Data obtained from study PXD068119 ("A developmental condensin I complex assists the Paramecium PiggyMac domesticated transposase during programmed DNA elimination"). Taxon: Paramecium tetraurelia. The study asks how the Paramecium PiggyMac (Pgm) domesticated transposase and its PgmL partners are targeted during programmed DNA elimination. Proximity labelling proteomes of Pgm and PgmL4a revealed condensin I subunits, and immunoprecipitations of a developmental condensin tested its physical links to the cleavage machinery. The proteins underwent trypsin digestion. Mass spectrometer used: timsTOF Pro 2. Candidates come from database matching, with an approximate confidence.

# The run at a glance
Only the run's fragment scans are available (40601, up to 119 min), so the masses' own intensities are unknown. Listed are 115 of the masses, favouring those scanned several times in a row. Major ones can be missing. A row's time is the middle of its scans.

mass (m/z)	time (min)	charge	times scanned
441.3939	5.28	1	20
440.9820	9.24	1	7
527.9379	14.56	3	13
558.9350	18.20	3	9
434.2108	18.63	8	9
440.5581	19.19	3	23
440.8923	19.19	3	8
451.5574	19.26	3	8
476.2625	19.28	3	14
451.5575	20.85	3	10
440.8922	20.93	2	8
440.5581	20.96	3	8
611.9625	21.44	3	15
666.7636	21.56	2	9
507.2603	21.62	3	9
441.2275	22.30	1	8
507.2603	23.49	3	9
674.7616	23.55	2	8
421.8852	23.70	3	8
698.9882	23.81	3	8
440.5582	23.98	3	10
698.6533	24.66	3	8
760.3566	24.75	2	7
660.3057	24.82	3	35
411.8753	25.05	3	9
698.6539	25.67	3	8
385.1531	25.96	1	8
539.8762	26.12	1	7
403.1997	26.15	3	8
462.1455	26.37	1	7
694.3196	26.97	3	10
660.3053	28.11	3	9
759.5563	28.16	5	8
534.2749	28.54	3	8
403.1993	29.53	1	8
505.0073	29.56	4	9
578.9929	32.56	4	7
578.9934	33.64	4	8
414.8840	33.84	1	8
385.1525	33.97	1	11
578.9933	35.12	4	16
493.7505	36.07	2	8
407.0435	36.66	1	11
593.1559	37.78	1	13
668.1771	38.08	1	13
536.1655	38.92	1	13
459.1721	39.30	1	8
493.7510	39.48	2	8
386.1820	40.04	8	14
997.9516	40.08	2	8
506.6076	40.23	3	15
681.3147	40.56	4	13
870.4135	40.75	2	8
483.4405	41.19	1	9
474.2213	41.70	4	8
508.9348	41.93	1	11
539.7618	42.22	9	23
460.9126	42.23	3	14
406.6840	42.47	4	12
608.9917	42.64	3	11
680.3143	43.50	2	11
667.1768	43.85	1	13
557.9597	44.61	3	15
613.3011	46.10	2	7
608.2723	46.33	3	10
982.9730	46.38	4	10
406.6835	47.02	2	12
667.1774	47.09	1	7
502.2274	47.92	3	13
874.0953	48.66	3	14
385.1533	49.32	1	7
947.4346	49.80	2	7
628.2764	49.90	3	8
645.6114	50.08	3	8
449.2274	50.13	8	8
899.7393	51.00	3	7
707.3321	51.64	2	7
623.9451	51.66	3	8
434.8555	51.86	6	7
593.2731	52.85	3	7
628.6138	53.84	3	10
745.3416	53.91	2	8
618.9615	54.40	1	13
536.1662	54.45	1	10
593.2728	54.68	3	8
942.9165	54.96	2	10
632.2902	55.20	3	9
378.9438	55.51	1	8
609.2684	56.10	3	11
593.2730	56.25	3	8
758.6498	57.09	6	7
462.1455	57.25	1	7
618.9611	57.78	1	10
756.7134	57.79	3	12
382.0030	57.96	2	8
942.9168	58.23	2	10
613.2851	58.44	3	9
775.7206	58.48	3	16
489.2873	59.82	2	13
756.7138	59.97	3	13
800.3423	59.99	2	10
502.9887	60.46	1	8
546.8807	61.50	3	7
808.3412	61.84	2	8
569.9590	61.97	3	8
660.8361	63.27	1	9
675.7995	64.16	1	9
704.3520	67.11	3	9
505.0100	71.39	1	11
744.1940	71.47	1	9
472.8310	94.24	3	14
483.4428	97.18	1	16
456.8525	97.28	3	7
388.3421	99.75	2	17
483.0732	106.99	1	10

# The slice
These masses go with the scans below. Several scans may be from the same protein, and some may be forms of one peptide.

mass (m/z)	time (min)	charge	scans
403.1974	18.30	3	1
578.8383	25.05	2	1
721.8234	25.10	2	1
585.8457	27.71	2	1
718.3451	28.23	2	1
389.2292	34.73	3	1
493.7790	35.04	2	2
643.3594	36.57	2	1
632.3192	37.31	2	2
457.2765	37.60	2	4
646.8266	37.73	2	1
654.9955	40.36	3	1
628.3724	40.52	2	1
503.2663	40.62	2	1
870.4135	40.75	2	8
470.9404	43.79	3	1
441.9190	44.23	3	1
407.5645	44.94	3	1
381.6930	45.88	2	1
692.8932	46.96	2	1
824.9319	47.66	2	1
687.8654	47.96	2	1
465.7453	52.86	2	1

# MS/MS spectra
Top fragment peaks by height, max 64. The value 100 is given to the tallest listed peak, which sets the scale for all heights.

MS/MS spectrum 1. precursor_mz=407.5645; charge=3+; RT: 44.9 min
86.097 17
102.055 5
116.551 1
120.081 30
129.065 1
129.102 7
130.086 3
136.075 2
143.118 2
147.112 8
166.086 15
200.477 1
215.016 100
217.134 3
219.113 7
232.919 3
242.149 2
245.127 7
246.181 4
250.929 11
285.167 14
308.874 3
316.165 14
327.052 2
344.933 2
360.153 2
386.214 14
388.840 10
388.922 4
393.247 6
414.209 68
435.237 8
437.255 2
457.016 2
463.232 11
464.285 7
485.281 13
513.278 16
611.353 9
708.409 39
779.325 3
Best match: RQEVPFAFVK - firm
Source protein: 60S ribosomal protein L7a (GSPATT00009683001, A0CRF1)
Peak annotations:
86.097 17 unassigned
102.055 5 imm. E
116.551 1 unassigned
120.081 30 imm. F
129.065 1 unassigned
129.102 7 y(1)-H2O+
130.086 3 y(1)-NH3+
136.075 2 unassigned
143.118 2 unassigned
147.112 8 y(1)+
166.086 15 unassigned
200.477 1 unassigned
215.016 100 unassigned
217.134 3 internal PF-CO
219.113 7 internal FA
232.919 3 unassigned
242.149 2 unassigned
245.127 7 internal PF
246.181 4 y(2)+
250.929 11 unassigned
285.167 14 b(2)+
308.874 3 unassigned
316.165 14 internal PFA
327.052 2 unassigned
344.933 2 unassigned
360.153 2 unassigned
386.214 14 a(3)+
388.840 10 unassigned
388.922 4 unassigned
393.247 6 y(3)+
414.209 68 b(3)+
435.237 8 unassigned
437.255 2 unassigned
457.016 2 unassigned
463.232 11 internal PFAF
464.285 7 y(4)+
485.281 13 a(4)+
513.278 16 b(4)+
611.353 9 y(5)+
708.409 39 y(6)+
779.325 3 unassigned

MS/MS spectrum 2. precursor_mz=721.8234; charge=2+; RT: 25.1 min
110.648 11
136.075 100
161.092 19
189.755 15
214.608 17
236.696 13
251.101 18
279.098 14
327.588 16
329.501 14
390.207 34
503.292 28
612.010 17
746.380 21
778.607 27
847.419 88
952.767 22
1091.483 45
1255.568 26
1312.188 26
Best match: TSYDETQDISQR - good
Source protein: glucan 1,3-beta-glucosidase (GSPATT00020166001, A0DTW6)
Peak annotations:
110.648 11 unassigned
136.075 100 imm. Y
161.092 19 a(2)+
189.755 15 unassigned
214.608 17 unassigned
236.696 13 unassigned
251.101 18 internal SY
279.098 14 internal YD
327.588 16 unassigned
329.501 14 unassigned
390.207 34 y(3)+
503.292 28 y(4)+
612.010 17 unassigned
746.380 21 y(6)+
778.607 27 unassigned
847.419 88 y(7)+
952.767 22 unassigned
1091.483 45 y(9)+
1255.568 26 unassigned
1312.188 26 unassigned

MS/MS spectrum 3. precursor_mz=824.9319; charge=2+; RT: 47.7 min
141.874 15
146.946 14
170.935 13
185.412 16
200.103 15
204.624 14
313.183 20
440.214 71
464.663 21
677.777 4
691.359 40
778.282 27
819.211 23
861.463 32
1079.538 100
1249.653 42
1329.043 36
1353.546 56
Best match: QASIGIAM[Oxidation]GISGTEVAK - good
Source protein: P-type Ca(2+) transporter (SERCA2, Q9N9D8)
Peak annotations:
141.874 15 unassigned
146.946 14 unassigned
170.935 13 unassigned
185.412 16 unassigned
200.103 15 b(2)+
204.624 14 unassigned
313.183 20 unassigned
440.214 71 b(5)-NH3+
464.663 21 unassigned
677.777 4 unassigned
691.359 40 y(7)+
778.282 27 unassigned
819.211 23 unassigned
861.463 32 y(9)+
1079.538 100 y(11)+
1249.653 42 y(13)+
1329.043 36 unassigned
1353.546 56 unassigned

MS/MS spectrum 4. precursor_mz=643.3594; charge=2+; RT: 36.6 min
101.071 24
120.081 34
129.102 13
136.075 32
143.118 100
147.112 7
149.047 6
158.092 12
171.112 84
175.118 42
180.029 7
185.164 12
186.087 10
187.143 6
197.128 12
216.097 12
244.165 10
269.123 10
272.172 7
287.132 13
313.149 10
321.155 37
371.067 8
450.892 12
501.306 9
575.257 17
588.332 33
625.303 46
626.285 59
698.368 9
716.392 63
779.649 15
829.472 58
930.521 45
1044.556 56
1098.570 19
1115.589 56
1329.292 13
Best match: AVANTLQSSLGPK - firm
Source protein: T-complex protein 1 subunit epsilon (GSPATT00014302001, A0D8I9)
Peak annotations:
101.071 24 imm. Q
120.081 34 unassigned
129.102 13 y(1)-H2O+
136.075 32 unassigned
143.118 100 a(2)+
147.112 7 y(1)+
149.047 6 unassigned
158.092 12 internal AN-CO
171.112 84 b(2)+
175.118 42 unassigned
180.029 7 unassigned
185.164 12 unassigned
186.087 10 internal AN
187.143 6 unassigned
197.128 12 unassigned
216.097 12 internal NT
244.165 10 y(2)+
269.123 10 internal ANT-H2O
272.172 7 unassigned
287.132 13 internal ANT
313.149 10 unassigned
321.155 37 unassigned
371.067 8 unassigned
450.892 12 unassigned
501.306 9 y(5)+
575.257 17 unassigned
588.332 33 y(6)+
625.303 46 unassigned
626.285 59 unassigned
698.368 9 unassigned
716.392 63 y(7)+
779.649 15 unassigned
829.472 58 y(8)+
930.521 45 y(9)+
1044.556 56 y(10)+
1098.570 19 y(11)-NH3+
1115.589 56 y(11)+
1329.292 13 unassigned

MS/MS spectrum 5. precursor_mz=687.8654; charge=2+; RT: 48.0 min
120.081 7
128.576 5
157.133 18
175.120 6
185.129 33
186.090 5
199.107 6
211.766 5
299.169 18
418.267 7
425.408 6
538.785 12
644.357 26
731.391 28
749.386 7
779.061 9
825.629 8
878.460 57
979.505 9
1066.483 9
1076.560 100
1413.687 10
Best match: LANPTFSPELSAK - firm
Source protein: Dynein heavy chain (GSPATT00002700001, A0DQI3)
Peak annotations:
120.081 7 imm. F
128.576 5 unassigned
157.133 18 a(2)+
175.120 6 unassigned
185.129 33 b(2)+
186.090 5 unassigned
199.107 6 internal PT
211.766 5 unassigned
299.169 18 b(3)+
418.267 7 y(4)+
425.408 6 unassigned
538.785 12 y(10)++
644.357 26 y(6)+
731.391 28 y(7)+
749.386 7 unassigned
779.061 9 unassigned
825.629 8 unassigned
878.460 57 y(8)+
979.505 9 y(9)+
1066.483 9 unassigned
1076.560 100 y(10)+
1413.687 10 unassigned

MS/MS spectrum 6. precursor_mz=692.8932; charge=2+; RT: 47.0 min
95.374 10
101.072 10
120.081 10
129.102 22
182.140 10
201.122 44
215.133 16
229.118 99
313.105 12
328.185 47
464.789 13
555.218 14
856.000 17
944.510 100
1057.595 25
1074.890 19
Best match: VEVLSQQNNLLK - good
Source protein: Uncharacterized protein (GSPATT00022580001, A0E291)
Peak annotations:
95.374 10 unassigned
101.072 10 imm. Q
120.081 10 unassigned
129.102 22 y(1)-H2O+
182.140 10 unassigned
201.122 44 a(2)+
215.133 16 unassigned
229.118 99 b(2)+
313.105 12 unassigned
328.185 47 b(3)+
464.789 13 unassigned
555.218 14 unassigned
856.000 17 unassigned
944.510 100 y(8)+
1057.595 25 y(9)+
1074.890 19 unassigned

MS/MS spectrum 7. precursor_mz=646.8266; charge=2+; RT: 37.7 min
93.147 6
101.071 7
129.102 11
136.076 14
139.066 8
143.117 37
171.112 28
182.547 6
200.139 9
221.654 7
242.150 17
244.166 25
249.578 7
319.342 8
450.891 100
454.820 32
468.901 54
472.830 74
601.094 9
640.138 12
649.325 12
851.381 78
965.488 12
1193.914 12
Best match: GIASLSDYNQPK - good
Source protein: Myb-like domain-containing protein (GSPATT00008403001, A0CMA7)
Peak annotations:
93.147 6 unassigned
101.071 7 imm. Q
129.102 11 y(1)-H2O+
136.076 14 imm. Y
139.066 8 unassigned
143.117 37 a(2)+
171.112 28 b(2)+
182.547 6 unassigned
200.139 9 unassigned
221.654 7 unassigned
242.150 17 b(3)+
244.166 25 y(2)+
249.578 7 unassigned
319.342 8 unassigned
450.891 100 unassigned
454.820 32 unassigned
468.901 54 unassigned
472.830 74 unassigned
601.094 9 unassigned
640.138 12 unassigned
649.325 12 y(5)+
851.381 78 y(7)+
965.488 12 unassigned
1193.914 12 unassigned

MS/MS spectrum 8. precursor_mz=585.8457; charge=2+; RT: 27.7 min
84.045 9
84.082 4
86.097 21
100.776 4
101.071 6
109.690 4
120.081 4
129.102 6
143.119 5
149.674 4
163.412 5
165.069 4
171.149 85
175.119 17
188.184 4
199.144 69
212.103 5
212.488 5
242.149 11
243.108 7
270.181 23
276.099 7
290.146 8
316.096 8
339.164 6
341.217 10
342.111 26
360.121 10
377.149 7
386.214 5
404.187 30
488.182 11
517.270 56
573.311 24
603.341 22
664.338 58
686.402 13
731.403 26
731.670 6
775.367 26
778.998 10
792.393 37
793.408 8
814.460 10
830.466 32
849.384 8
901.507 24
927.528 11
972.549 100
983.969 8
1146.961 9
Best match: VVAAVQTNLQK - firm
Source protein: P-type Ca(2+) transporter (SERCA2, Q9N9D8)
Peak annotations:
84.045 9 imm. Q-NH3
84.082 4 imm. K-NH3
86.097 21 imm. L/I
100.776 4 unassigned
101.071 6 imm. Q
109.690 4 unassigned
120.081 4 unassigned
129.102 6 y(1)-H2O+
143.119 5 unassigned
149.674 4 unassigned
163.412 5 unassigned
165.069 4 unassigned
171.149 85 a(2)+
175.119 17 unassigned
188.184 4 unassigned
199.144 69 b(2)+
212.103 5 unassigned
212.488 5 unassigned
242.149 11 internal LQ
243.108 7 unassigned
270.181 23 b(3)+
276.099 7 unassigned
290.146 8 unassigned
316.096 8 unassigned
339.164 6 unassigned
341.217 10 b(4)+
342.111 26 unassigned
360.121 10 unassigned
377.149 7 unassigned
386.214 5 unassigned
404.187 30 unassigned
488.182 11 unassigned
517.270 56 unassigned
573.311 24 unassigned
603.341 22 y(5)+
664.338 58 unassigned
686.402 13 unassigned
731.403 26 y(6)+
731.670 6 unassigned
775.367 26 unassigned
778.998 10 unassigned
792.393 37 unassigned
793.408 8 unassigned
814.460 10 unassigned
830.466 32 y(7)+
849.384 8 unassigned
901.507 24 y(8)+
927.528 11 unassigned
972.549 100 y(9)+
983.969 8 unassigned
1146.961 9 unassigned
Probably co-isolated: ETM[Oxidation]QFLNDR/2 at m/z 585.27, with y(1)+ = 175.119, y(2)+ = 290.146, y(3)+ = 404.187, y(4)+ = 517.270, y(5)+ = 664.338, y(6)+ = 792.393

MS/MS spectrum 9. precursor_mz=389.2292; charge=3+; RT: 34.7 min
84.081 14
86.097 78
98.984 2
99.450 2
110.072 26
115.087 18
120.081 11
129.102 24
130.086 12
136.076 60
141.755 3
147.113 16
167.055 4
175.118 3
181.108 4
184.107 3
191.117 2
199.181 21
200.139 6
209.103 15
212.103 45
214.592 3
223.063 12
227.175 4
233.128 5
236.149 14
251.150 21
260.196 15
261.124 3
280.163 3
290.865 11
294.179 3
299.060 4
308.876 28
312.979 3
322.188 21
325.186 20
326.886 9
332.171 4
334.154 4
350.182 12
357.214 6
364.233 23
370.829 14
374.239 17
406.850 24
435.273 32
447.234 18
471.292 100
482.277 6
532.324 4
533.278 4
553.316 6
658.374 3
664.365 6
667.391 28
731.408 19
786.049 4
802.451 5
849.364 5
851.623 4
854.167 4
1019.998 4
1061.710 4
Best match: LLHAPYPNIK - firm
Source protein: Ribosomal protein (GSPATT00038894001, A0CRX7)
Peak annotations:
84.081 14 imm. K-NH3
86.097 78 imm. L/I
98.984 2 unassigned
99.450 2 unassigned
110.072 26 imm. H
115.087 18 unassigned
120.081 11 unassigned
129.102 24 y(1)-H2O+
130.086 12 y(1)-NH3+
136.076 60 imm. Y
141.755 3 unassigned
147.113 16 y(1)+
167.055 4 unassigned
175.118 3 unassigned
181.108 4 internal HA-CO
184.107 3 internal PN-CO
191.117 2 unassigned
199.181 21 a(2)+
200.139 6 unassigned
209.103 15 internal HA
212.103 45 internal PN
214.592 3 unassigned
223.063 12 unassigned
227.175 4 b(2)+
233.128 5 internal PY-CO
236.149 14 y(4)++
251.150 21 internal LH
260.196 15 y(2)+
261.124 3 internal PY
280.163 3 unassigned
290.865 11 unassigned
294.179 3 unassigned
299.060 4 unassigned
308.876 28 unassigned
312.979 3 unassigned
322.188 21 internal LHA
325.186 20 internal PNI
326.886 9 unassigned
332.171 4 unassigned
334.154 4 unassigned
350.182 12 unassigned
357.214 6 y(3)-NH3+
364.233 23 b(3)+
370.829 14 unassigned
374.239 17 y(3)+
406.850 24 unassigned
435.273 32 b(4)+
447.234 18 unassigned
471.292 100 y(4)+
482.277 6 unassigned
532.324 4 b(5)+
533.278 4 unassigned
553.316 6 unassigned
658.374 3 unassigned
664.365 6 unassigned
667.391 28 unassigned
731.408 19 y(6)+
786.049 4 unassigned
802.451 5 y(7)+
849.364 5 unassigned
851.623 4 unassigned
854.167 4 unassigned
1019.998 4 unassigned
1061.710 4 unassigned

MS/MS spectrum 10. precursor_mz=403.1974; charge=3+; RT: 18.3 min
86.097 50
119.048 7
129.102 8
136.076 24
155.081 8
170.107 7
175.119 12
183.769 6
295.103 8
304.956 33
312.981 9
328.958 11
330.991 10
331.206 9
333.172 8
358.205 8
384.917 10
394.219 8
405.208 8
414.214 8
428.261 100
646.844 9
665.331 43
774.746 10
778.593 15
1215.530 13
Best match: YIHEM[Oxidation]LTER - good
Source protein: Ribosomal protein (GSPATT00038894001, A0CRX7)
Peak annotations:
86.097 50 imm. L/I
119.048 7 unassigned
129.102 8 unassigned
136.076 24 imm. Y
155.081 8 unassigned
170.107 7 unassigned
175.119 12 y(1)+
183.769 6 unassigned
295.103 8 unassigned
304.956 33 unassigned
312.981 9 unassigned
328.958 11 unassigned
330.991 10 unassigned
331.206 9 unassigned
333.172 8 y(5)++
358.205 8 unassigned
384.917 10 unassigned
394.219 8 unassigned
405.208 8 y(3)+
414.214 8 b(3)+
428.261 100 unassigned
646.844 9 unassigned
665.331 43 y(5)+
774.746 10 unassigned
778.593 15 unassigned
1215.530 13 unassigned

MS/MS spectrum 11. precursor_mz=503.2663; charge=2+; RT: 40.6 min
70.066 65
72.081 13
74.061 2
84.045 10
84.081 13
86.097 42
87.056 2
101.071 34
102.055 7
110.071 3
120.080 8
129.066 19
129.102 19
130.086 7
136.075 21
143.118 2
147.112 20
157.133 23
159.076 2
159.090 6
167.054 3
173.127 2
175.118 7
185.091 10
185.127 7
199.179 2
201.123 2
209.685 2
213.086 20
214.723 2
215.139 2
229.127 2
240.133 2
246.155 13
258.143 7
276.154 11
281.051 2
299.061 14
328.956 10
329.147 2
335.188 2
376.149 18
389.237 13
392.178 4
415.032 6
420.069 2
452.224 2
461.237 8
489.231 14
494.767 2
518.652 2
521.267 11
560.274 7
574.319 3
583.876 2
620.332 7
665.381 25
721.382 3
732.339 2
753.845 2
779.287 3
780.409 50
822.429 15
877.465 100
Best match: GAPDYLLEK - good
Source protein: P-type Ca(2+) transporter (SERCA2, Q9N9D8)
Peak annotations:
70.066 65 imm. P
72.081 13 unassigned
74.061 2 unassigned
84.045 10 imm. E-H2O
84.081 13 imm. K-NH3
86.097 42 imm. L/I
87.056 2 unassigned
101.071 34 a(2)+
102.055 7 imm. E
110.071 3 unassigned
120.080 8 unassigned
129.066 19 b(2)+
129.102 19 y(1)-H2O+
130.086 7 y(1)-NH3+
136.075 21 imm. Y
143.118 2 unassigned
147.112 20 y(1)+
157.133 23 unassigned
159.076 2 unassigned
159.090 6 unassigned
167.054 3 unassigned
173.127 2 unassigned
175.118 7 unassigned
185.091 10 internal PD-CO
185.127 7 unassigned
199.179 2 unassigned
201.123 2 unassigned
209.685 2 unassigned
213.086 20 internal PD
214.723 2 unassigned
215.139 2 unassigned
229.127 2 unassigned
240.133 2 unassigned
246.155 13 unassigned
258.143 7 y(2)-H2O+
276.154 11 y(2)+
281.051 2 unassigned
299.061 14 unassigned
328.956 10 unassigned
329.147 2 unassigned
335.188 2 unassigned
376.149 18 internal PDY
389.237 13 y(3)+
392.178 4 internal DYL
415.032 6 unassigned
420.069 2 unassigned
452.224 2 unassigned
461.237 8 unassigned
489.231 14 internal PDYL
494.767 2 unassigned
518.652 2 unassigned
521.267 11 unassigned
560.274 7 unassigned
574.319 3 unassigned
583.876 2 unassigned
620.332 7 unassigned
665.381 25 y(5)+
721.382 3 unassigned
732.339 2 unassigned
753.845 2 unassigned
779.287 3 unassigned
780.409 50 y(6)+
822.429 15 unassigned
877.465 100 y(7)+

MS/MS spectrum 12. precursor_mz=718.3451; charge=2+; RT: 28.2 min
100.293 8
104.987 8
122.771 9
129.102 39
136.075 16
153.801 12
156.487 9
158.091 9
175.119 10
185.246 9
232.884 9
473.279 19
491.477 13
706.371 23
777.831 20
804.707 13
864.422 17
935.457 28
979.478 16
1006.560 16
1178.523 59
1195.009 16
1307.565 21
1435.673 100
Best match: KEDQAEFDNLAR - firm
Source protein: 60S ribosomal protein L7a (GSPATT00009683001, A0CRF1)
Peak annotations:
100.293 8 unassigned
104.987 8 unassigned
122.771 9 unassigned
129.102 39 unassigned
136.075 16 unassigned
153.801 12 unassigned
156.487 9 unassigned
158.091 9 y(1)-NH3+
175.119 10 y(1)+
185.246 9 unassigned
232.884 9 unassigned
473.279 19 y(4)+
491.477 13 unassigned
706.371 23 unassigned
777.831 20 unassigned
804.707 13 unassigned
864.422 17 y(7)+
935.457 28 y(8)+
979.478 16 unassigned
1006.560 16 unassigned
1178.523 59 y(10)+
1195.009 16 unassigned
1307.565 21 y(11)+
1435.673 100 p+

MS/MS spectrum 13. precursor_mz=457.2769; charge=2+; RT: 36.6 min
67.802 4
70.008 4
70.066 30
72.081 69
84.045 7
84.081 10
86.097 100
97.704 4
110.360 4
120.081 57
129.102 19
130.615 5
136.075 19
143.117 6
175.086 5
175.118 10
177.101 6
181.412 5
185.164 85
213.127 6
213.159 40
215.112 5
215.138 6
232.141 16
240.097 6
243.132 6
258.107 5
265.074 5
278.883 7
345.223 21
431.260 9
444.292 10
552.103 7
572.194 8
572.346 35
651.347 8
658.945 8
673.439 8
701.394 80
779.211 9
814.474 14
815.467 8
Best match: VLEQVIGR - firm
Source protein: P-type Ca(2+) transporter (SERCA2, Q9N9D8)
Peak annotations:
67.802 4 unassigned
70.008 4 unassigned
70.066 30 unassigned
72.081 69 imm. V
84.045 7 imm. E-H2O
84.081 10 unassigned
86.097 100 imm. L/I
97.704 4 unassigned
110.360 4 unassigned
120.081 57 unassigned
129.102 19 unassigned
130.615 5 unassigned
136.075 19 unassigned
143.117 6 unassigned
175.086 5 unassigned
175.118 10 y(1)+
177.101 6 unassigned
181.412 5 unassigned
185.164 85 a(2)+
213.127 6 unassigned
213.159 40 b(2)+
215.112 5 y(2)-NH3+
215.138 6 internal LE-CO
232.141 16 y(2)+
240.097 6 internal EQ-H2O
243.132 6 internal LE
258.107 5 internal EQ
265.074 5 unassigned
278.883 7 unassigned
345.223 21 y(3)+
431.260 9 unassigned
444.292 10 y(4)+
552.103 7 unassigned
572.194 8 unassigned
572.346 35 y(5)+
651.347 8 unassigned
658.945 8 unassigned
673.439 8 unassigned
701.394 80 y(6)+
779.211 9 unassigned
814.474 14 y(7)+
815.467 8 unassigned

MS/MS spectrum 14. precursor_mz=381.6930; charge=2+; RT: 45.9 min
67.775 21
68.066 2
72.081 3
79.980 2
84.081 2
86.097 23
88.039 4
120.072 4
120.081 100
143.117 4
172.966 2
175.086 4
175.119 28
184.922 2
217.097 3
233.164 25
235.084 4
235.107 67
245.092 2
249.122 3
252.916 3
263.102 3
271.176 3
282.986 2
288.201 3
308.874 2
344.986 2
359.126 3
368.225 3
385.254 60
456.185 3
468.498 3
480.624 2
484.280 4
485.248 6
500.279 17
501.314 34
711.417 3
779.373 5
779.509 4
Best match: none found

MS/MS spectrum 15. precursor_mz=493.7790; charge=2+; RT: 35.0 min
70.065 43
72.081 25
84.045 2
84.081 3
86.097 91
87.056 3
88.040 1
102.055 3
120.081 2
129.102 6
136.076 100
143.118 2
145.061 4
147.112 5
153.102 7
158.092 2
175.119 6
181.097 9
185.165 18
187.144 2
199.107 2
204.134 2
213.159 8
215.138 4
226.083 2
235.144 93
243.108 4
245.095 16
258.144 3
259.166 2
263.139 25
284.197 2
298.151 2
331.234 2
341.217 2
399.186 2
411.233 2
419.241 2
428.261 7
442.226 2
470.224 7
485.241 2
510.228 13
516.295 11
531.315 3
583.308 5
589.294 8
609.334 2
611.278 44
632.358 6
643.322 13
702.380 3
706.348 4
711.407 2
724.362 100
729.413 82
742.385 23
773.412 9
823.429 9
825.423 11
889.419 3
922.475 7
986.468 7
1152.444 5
Best match: SGLPTEAALK - firm
Source protein: P-type Ca(2+) transporter (SERCA2, Q9N9D8)
Peak annotations:
70.065 43 imm. P
72.081 25 unassigned
84.045 2 imm. E-H2O
84.081 3 imm. K-NH3
86.097 91 imm. L/I
87.056 3 unassigned
88.040 1 unassigned
102.055 3 imm. E
120.081 2 unassigned
129.102 6 y(1)-H2O+
136.076 100 unassigned
143.118 2 unassigned
145.061 4 b(2)+
147.112 5 y(1)+
153.102 7 unassigned
158.092 2 unassigned
175.119 6 unassigned
181.097 9 unassigned
185.165 18 unassigned
187.144 2 unassigned
199.107 2 unassigned
204.134 2 unassigned
213.159 8 unassigned
215.138 4 unassigned
226.083 2 unassigned
235.144 93 unassigned
243.108 4 unassigned
245.095 16 unassigned
258.144 3 b(3)+
259.166 2 unassigned
263.139 25 unassigned
284.197 2 unassigned
298.151 2 unassigned
331.234 2 y(3)+
341.217 2 unassigned
399.186 2 internal PTEA
411.233 2 unassigned
419.241 2 unassigned
428.261 7 unassigned
442.226 2 unassigned
470.224 7 internal PTEAA
485.241 2 unassigned
510.228 13 unassigned
516.295 11 unassigned
531.315 3 y(5)+
583.308 5 internal PTEAAL
589.294 8 unassigned
609.334 2 unassigned
611.278 44 unassigned
632.358 6 y(6)+
643.322 13 unassigned
702.380 3 unassigned
706.348 4 unassigned
711.407 2 y(7)-H2O+
724.362 100 unassigned
729.413 82 y(7)+
742.385 23 unassigned
773.412 9 unassigned
823.429 9 unassigned
825.423 11 unassigned
889.419 3 unassigned
922.475 7 unassigned
986.468 7 unassigned
1152.444 5 unassigned

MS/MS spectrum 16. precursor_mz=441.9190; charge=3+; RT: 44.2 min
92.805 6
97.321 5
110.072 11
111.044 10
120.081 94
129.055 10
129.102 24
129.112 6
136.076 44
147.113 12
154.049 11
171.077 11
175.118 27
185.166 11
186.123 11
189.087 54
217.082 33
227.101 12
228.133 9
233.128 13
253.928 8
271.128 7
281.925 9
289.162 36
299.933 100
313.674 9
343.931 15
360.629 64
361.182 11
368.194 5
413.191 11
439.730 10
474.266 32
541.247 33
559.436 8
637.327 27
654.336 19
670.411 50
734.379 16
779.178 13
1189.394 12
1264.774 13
Best match: FQHQLPELLAK - fair
Source protein: Uncharacterized protein (GSPATT00015348001, A0DBN4), if the peptide is right
Peak annotations:
92.805 6 unassigned
97.321 5 unassigned
110.072 11 imm. H
111.044 10 unassigned
120.081 94 imm. F
129.055 10 unassigned
129.102 24 y(1)-H2O+
129.112 6 unassigned
136.076 44 unassigned
147.113 12 y(1)+
154.049 11 unassigned
171.077 11 unassigned
175.118 27 unassigned
185.166 11 unassigned
186.123 11 unassigned
189.087 54 unassigned
217.082 33 unassigned
227.101 12 unassigned
228.133 9 unassigned
233.128 13 unassigned
253.928 8 unassigned
271.128 7 b(4)++
281.925 9 unassigned
289.162 36 unassigned
299.933 100 unassigned
313.674 9 unassigned
343.931 15 unassigned
360.629 64 unassigned
361.182 11 unassigned
368.194 5 unassigned
413.191 11 b(3)+
439.730 10 unassigned
474.266 32 unassigned
541.247 33 b(4)+
559.436 8 unassigned
637.327 27 unassigned
654.336 19 b(5)+
670.411 50 y(6)+
734.379 16 unassigned
779.178 13 unassigned
1189.394 12 unassigned
1264.774 13 unassigned

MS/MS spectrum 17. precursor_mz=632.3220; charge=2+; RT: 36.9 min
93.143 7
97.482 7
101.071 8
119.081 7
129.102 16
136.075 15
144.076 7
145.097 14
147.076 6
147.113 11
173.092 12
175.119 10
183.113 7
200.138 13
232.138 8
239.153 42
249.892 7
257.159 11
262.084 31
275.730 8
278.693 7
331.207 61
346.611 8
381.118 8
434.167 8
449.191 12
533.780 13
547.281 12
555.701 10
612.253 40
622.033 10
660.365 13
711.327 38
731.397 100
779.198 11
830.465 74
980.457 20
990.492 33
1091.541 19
Best match: TATC[Carbamidomethyl]VALTD[Carbamidomethyl]VR - speculative
Source protein: 60S ribosomal protein L7a (GSPATT00009683001, A0CRF1), if the peptide is right
Peak annotations:
93.143 7 unassigned
97.482 7 unassigned
101.071 8 unassigned
119.081 7 unassigned
129.102 16 unassigned
136.075 15 unassigned
144.076 7 unassigned
145.097 14 a(2)+
147.076 6 unassigned
147.113 11 unassigned
173.092 12 b(2)+
175.119 10 y(1)+
183.113 7 unassigned
200.138 13 unassigned
232.138 8 unassigned
239.153 42 unassigned
249.892 7 unassigned
257.159 11 y(2)-NH3+
262.084 31 internal TC[Carbamidomethyl]
275.730 8 unassigned
278.693 7 unassigned
331.207 61 unassigned
346.611 8 unassigned
381.118 8 unassigned
434.167 8 b(4)+
449.191 12 unassigned
533.780 13 unassigned
547.281 12 y(4)+
555.701 10 unassigned
612.253 40 unassigned
622.033 10 unassigned
660.365 13 y(5)+
711.327 38 unassigned
731.397 100 y(6)+
779.198 11 unassigned
830.465 74 y(7)+
980.457 20 unassigned
990.492 33 y(8)+
1091.541 19 y(9)+

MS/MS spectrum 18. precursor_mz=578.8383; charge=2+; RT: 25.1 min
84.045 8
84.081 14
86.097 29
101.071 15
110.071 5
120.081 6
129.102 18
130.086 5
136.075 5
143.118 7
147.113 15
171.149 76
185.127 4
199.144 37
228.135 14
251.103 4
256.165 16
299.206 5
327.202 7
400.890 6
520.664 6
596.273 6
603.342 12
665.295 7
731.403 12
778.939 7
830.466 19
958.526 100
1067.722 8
Best match: VVGAVQTNLQK - firm
Source protein: a variant or close relative of P-type Ca(2+) transporter (SERCA2, Q9N9D8)
Peak annotations:
84.045 8 imm. Q-NH3
84.081 14 imm. K-NH3
86.097 29 imm. L/I
101.071 15 imm. Q
110.071 5 unassigned
120.081 6 unassigned
129.102 18 y(1)-H2O+
130.086 5 y(1)-NH3+
136.075 5 unassigned
143.118 7 unassigned
147.113 15 y(1)+
171.149 76 a(2)+
185.127 4 unassigned
199.144 37 b(2)+
228.135 14 internal VQ
251.103 4 unassigned
256.165 16 b(3)+
299.206 5 a(4)+
327.202 7 b(4)+
400.890 6 unassigned
520.664 6 unassigned
596.273 6 unassigned
603.342 12 y(5)+
665.295 7 unassigned
731.403 12 y(6)+
778.939 7 unassigned
830.466 19 y(7)+
958.526 100 y(9)+
1067.722 8 unassigned

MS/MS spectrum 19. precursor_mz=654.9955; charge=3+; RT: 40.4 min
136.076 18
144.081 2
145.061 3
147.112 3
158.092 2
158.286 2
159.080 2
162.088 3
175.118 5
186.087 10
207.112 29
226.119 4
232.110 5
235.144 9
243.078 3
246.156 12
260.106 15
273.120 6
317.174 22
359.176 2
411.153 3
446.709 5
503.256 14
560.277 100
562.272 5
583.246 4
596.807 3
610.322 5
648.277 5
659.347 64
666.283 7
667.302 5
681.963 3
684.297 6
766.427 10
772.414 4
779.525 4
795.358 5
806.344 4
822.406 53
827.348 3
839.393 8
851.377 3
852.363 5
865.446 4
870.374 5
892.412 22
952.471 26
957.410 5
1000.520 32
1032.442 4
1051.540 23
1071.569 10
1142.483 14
Best match: SFNGRPILDAPQQYNDK - good
Source protein: P-type Ca(2+) transporter (SERCA2, Q9N9D8)
Peak annotations:
136.076 18 imm. Y
144.081 2 unassigned
145.061 3 unassigned
147.112 3 y(1)+
158.092 2 unassigned
158.286 2 unassigned
159.080 2 unassigned
162.088 3 unassigned
175.118 5 unassigned
186.087 10 unassigned
207.112 29 a(2)+
226.119 4 unassigned
232.110 5 unassigned
235.144 9 unassigned
243.078 3 unassigned
246.156 12 unassigned
260.106 15 unassigned
273.120 6 unassigned
317.174 22 unassigned
359.176 2 unassigned
411.153 3 unassigned
446.709 5 y(7)++
503.256 14 unassigned
560.277 100 unassigned
562.272 5 b(5)+
583.246 4 unassigned
596.807 3 unassigned
610.322 5 unassigned
648.277 5 unassigned
659.347 64 unassigned
666.283 7 unassigned
667.302 5 y(5)+
681.963 3 unassigned
684.297 6 unassigned
766.427 10 unassigned
772.414 4 b(7)+
779.525 4 unassigned
795.358 5 y(6)+
806.344 4 unassigned
822.406 53 unassigned
827.348 3 unassigned
839.393 8 unassigned
851.377 3 unassigned
852.363 5 unassigned
865.446 4 unassigned
870.374 5 unassigned
892.412 22 y(7)+
952.471 26 unassigned
957.410 5 unassigned
1000.520 32 b(9)+
1032.442 4 unassigned
1051.540 23 unassigned
1071.569 10 b(10)+
1142.483 14 unassigned

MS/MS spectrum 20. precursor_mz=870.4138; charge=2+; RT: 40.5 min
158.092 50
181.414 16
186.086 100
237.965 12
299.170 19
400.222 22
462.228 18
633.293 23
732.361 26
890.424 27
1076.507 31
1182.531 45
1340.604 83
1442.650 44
Best match: none found

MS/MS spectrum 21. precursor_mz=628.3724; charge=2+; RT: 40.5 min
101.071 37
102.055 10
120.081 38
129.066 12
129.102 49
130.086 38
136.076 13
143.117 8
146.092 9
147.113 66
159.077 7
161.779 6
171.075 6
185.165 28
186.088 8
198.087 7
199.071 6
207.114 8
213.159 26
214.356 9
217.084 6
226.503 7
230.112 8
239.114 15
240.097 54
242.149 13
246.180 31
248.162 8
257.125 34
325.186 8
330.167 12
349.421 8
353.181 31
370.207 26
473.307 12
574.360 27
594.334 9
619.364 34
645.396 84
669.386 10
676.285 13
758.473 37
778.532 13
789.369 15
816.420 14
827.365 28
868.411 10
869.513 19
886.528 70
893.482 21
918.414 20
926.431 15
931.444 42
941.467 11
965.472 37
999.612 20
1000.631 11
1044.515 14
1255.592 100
Best match: QQIQLATQVVK - firm
Source protein: T-complex protein 1 subunit epsilon (GSPATT00014302001, A0D8I9)
Peak annotations:
101.071 37 a(1)+
102.055 10 unassigned
120.081 38 unassigned
129.066 12 unassigned
129.102 49 y(1)-H2O+
130.086 38 y(1)-NH3+
136.076 13 unassigned
143.117 8 unassigned
146.092 9 unassigned
147.113 66 y(1)+
159.077 7 unassigned
161.779 6 unassigned
171.075 6 unassigned
185.165 28 unassigned
186.088 8 unassigned
198.087 7 unassigned
199.071 6 unassigned
207.114 8 unassigned
213.159 26 unassigned
214.356 9 unassigned
217.084 6 unassigned
226.503 7 unassigned
230.112 8 internal TQ
239.114 15 b(2)-H2O+
240.097 54 b(2)-NH3+
242.149 13 internal QI
246.180 31 y(2)+
248.162 8 unassigned
257.125 34 b(2)+
325.186 8 unassigned
330.167 12 unassigned
349.421 8 unassigned
353.181 31 b(3)-NH3+
370.207 26 b(3)+
473.307 12 y(4)+
574.360 27 y(5)+
594.334 9 b(5)-NH3+
619.364 34 p-H2O++
645.396 84 y(6)+
669.386 10 unassigned
676.285 13 unassigned
758.473 37 y(7)+
778.532 13 unassigned
789.369 15 unassigned
816.420 14 unassigned
827.365 28 unassigned
868.411 10 unassigned
869.513 19 y(8)-NH3+
886.528 70 y(8)+
893.482 21 b(8)-H2O+
918.414 20 unassigned
926.431 15 unassigned
931.444 42 unassigned
941.467 11 unassigned
965.472 37 unassigned
999.612 20 y(9)+
1000.631 11 unassigned
1044.515 14 unassigned
1255.592 100 unassigned

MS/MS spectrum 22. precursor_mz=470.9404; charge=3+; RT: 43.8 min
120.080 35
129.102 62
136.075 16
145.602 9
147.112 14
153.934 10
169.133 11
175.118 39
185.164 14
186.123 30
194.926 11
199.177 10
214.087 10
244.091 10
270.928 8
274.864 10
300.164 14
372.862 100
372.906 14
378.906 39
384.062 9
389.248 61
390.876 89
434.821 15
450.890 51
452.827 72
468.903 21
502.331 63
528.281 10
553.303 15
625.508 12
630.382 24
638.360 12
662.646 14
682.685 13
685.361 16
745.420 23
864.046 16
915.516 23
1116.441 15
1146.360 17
Best match: GKNPVGLDQLTIR - firm
Source protein: Small nuclear ribonucleoprotein Sm D1 (GSPATT00020272001, A0DU83)
Peak annotations:
120.080 35 unassigned
129.102 62 unassigned
136.075 16 unassigned
145.602 9 unassigned
147.112 14 unassigned
153.934 10 unassigned
169.133 11 unassigned
175.118 39 y(1)+
185.164 14 unassigned
186.123 30 b(2)+
194.926 11 unassigned
199.177 10 unassigned
214.087 10 unassigned
244.091 10 unassigned
270.928 8 unassigned
274.864 10 unassigned
300.164 14 b(3)+
372.862 100 unassigned
372.906 14 unassigned
378.906 39 unassigned
384.062 9 unassigned
389.248 61 y(3)+
390.876 89 unassigned
434.821 15 unassigned
450.890 51 unassigned
452.827 72 unassigned
468.903 21 unassigned
502.331 63 y(4)+
528.281 10 unassigned
553.303 15 b(6)+
625.508 12 unassigned
630.382 24 y(5)+
638.360 12 unassigned
662.646 14 unassigned
682.685 13 unassigned
685.361 16 unassigned
745.420 23 y(6)+
864.046 16 unassigned
915.516 23 y(8)+
1116.441 15 unassigned
1146.360 17 unassigned

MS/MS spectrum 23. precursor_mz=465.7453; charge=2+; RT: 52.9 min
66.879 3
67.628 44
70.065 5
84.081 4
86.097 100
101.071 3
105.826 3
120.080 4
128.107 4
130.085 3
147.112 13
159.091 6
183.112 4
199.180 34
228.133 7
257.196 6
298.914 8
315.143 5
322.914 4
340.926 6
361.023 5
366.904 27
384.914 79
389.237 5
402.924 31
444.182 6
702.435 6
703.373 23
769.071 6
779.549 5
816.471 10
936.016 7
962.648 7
Best match: not identified

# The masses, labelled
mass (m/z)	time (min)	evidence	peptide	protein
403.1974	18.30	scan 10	YIHEM[Oxidation]LTER	Ribosomal protein (A0CRX7)
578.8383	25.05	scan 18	VVGAVQTNLQK	a variant or close relative of SERCA2
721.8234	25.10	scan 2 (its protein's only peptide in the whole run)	TSYDETQDISQR	glucan 1,3-beta-glucosidase (A0DTW6) (rests on one peptide)
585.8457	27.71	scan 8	VVAAVQTNLQK	SERCA2
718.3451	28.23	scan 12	KEDQAEFDNLAR	60S ribosomal protein L7a (A0CRF1)
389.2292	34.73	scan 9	LLHAPYPNIK	Ribosomal protein (A0CRX7)
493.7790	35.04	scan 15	SGLPTEAALK	SERCA2
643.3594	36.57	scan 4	AVANTLQSSLGPK	T-complex protein 1 subunit epsilon (A0D8I9)
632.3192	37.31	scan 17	TATC[Carbamidomethyl]VALTD[Carbamidomethyl]VR (only a guess)	60S ribosomal protein L7a (A0CRF1), if the peptide is right
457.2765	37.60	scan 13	VLEQVIGR	SERCA2
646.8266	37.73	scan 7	GIASLSDYNQPK	Myb-like domain-containing protein (A0CMA7)
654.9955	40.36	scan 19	SFNGRPILDAPQQYNDK	SERCA2
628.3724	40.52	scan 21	QQIQLATQVVK	T-complex protein 1 subunit epsilon (A0D8I9)
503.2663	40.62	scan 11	GAPDYLLEK	SERCA2
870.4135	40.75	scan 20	unknown	-
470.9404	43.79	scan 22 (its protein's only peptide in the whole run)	GKNPVGLDQLTIR	Small nuclear ribonucleoprotein Sm D1 (A0DU83) (rests on one peptide)
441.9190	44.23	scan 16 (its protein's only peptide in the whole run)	FQHQLPELLAK (uncertain)	Uncharacterized protein (A0DBN4), if the peptide is right (rests on one peptide)
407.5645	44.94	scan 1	RQEVPFAFVK	60S ribosomal protein L7a (A0CRF1)
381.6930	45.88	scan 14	unknown	-
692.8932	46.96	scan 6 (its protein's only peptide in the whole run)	VEVLSQQNNLLK	Uncharacterized protein (A0E291) (rests on one peptide)
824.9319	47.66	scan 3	QASIGIAM[Oxidation]GISGTEVAK	SERCA2
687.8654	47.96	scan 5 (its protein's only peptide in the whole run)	LANPTFSPELSAK	Dynein heavy chain (A0DQI3) (rests on one peptide)
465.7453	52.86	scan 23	unknown	-

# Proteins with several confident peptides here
- Scans 1 and 12: 2 peptides of 60S ribosomal protein L7a (GSPATT00009683001, A0CRF1). These scans cover residues 209-218 and 242-253 of its 299 residues. Scan 17 may belong here too.
- Scans 3, 8, 11, 13, 15, 18 and 19: 7 peptides of P-type Ca(2+) transporter (SERCA2, Q9N9D8) or of its close relatives.
- Scans 4 and 21: 2 peptides of T-complex protein 1 subunit epsilon (GSPATT00014302001, A0D8I9). These scans cover residues 39-51 and 511-521 of its 535 residues.
- Scans 9 and 10: 2 peptides of Ribosomal protein (GSPATT00038894001, A0CRX7). These scans cover residues 36-44 and 76-85 of its 239 residues.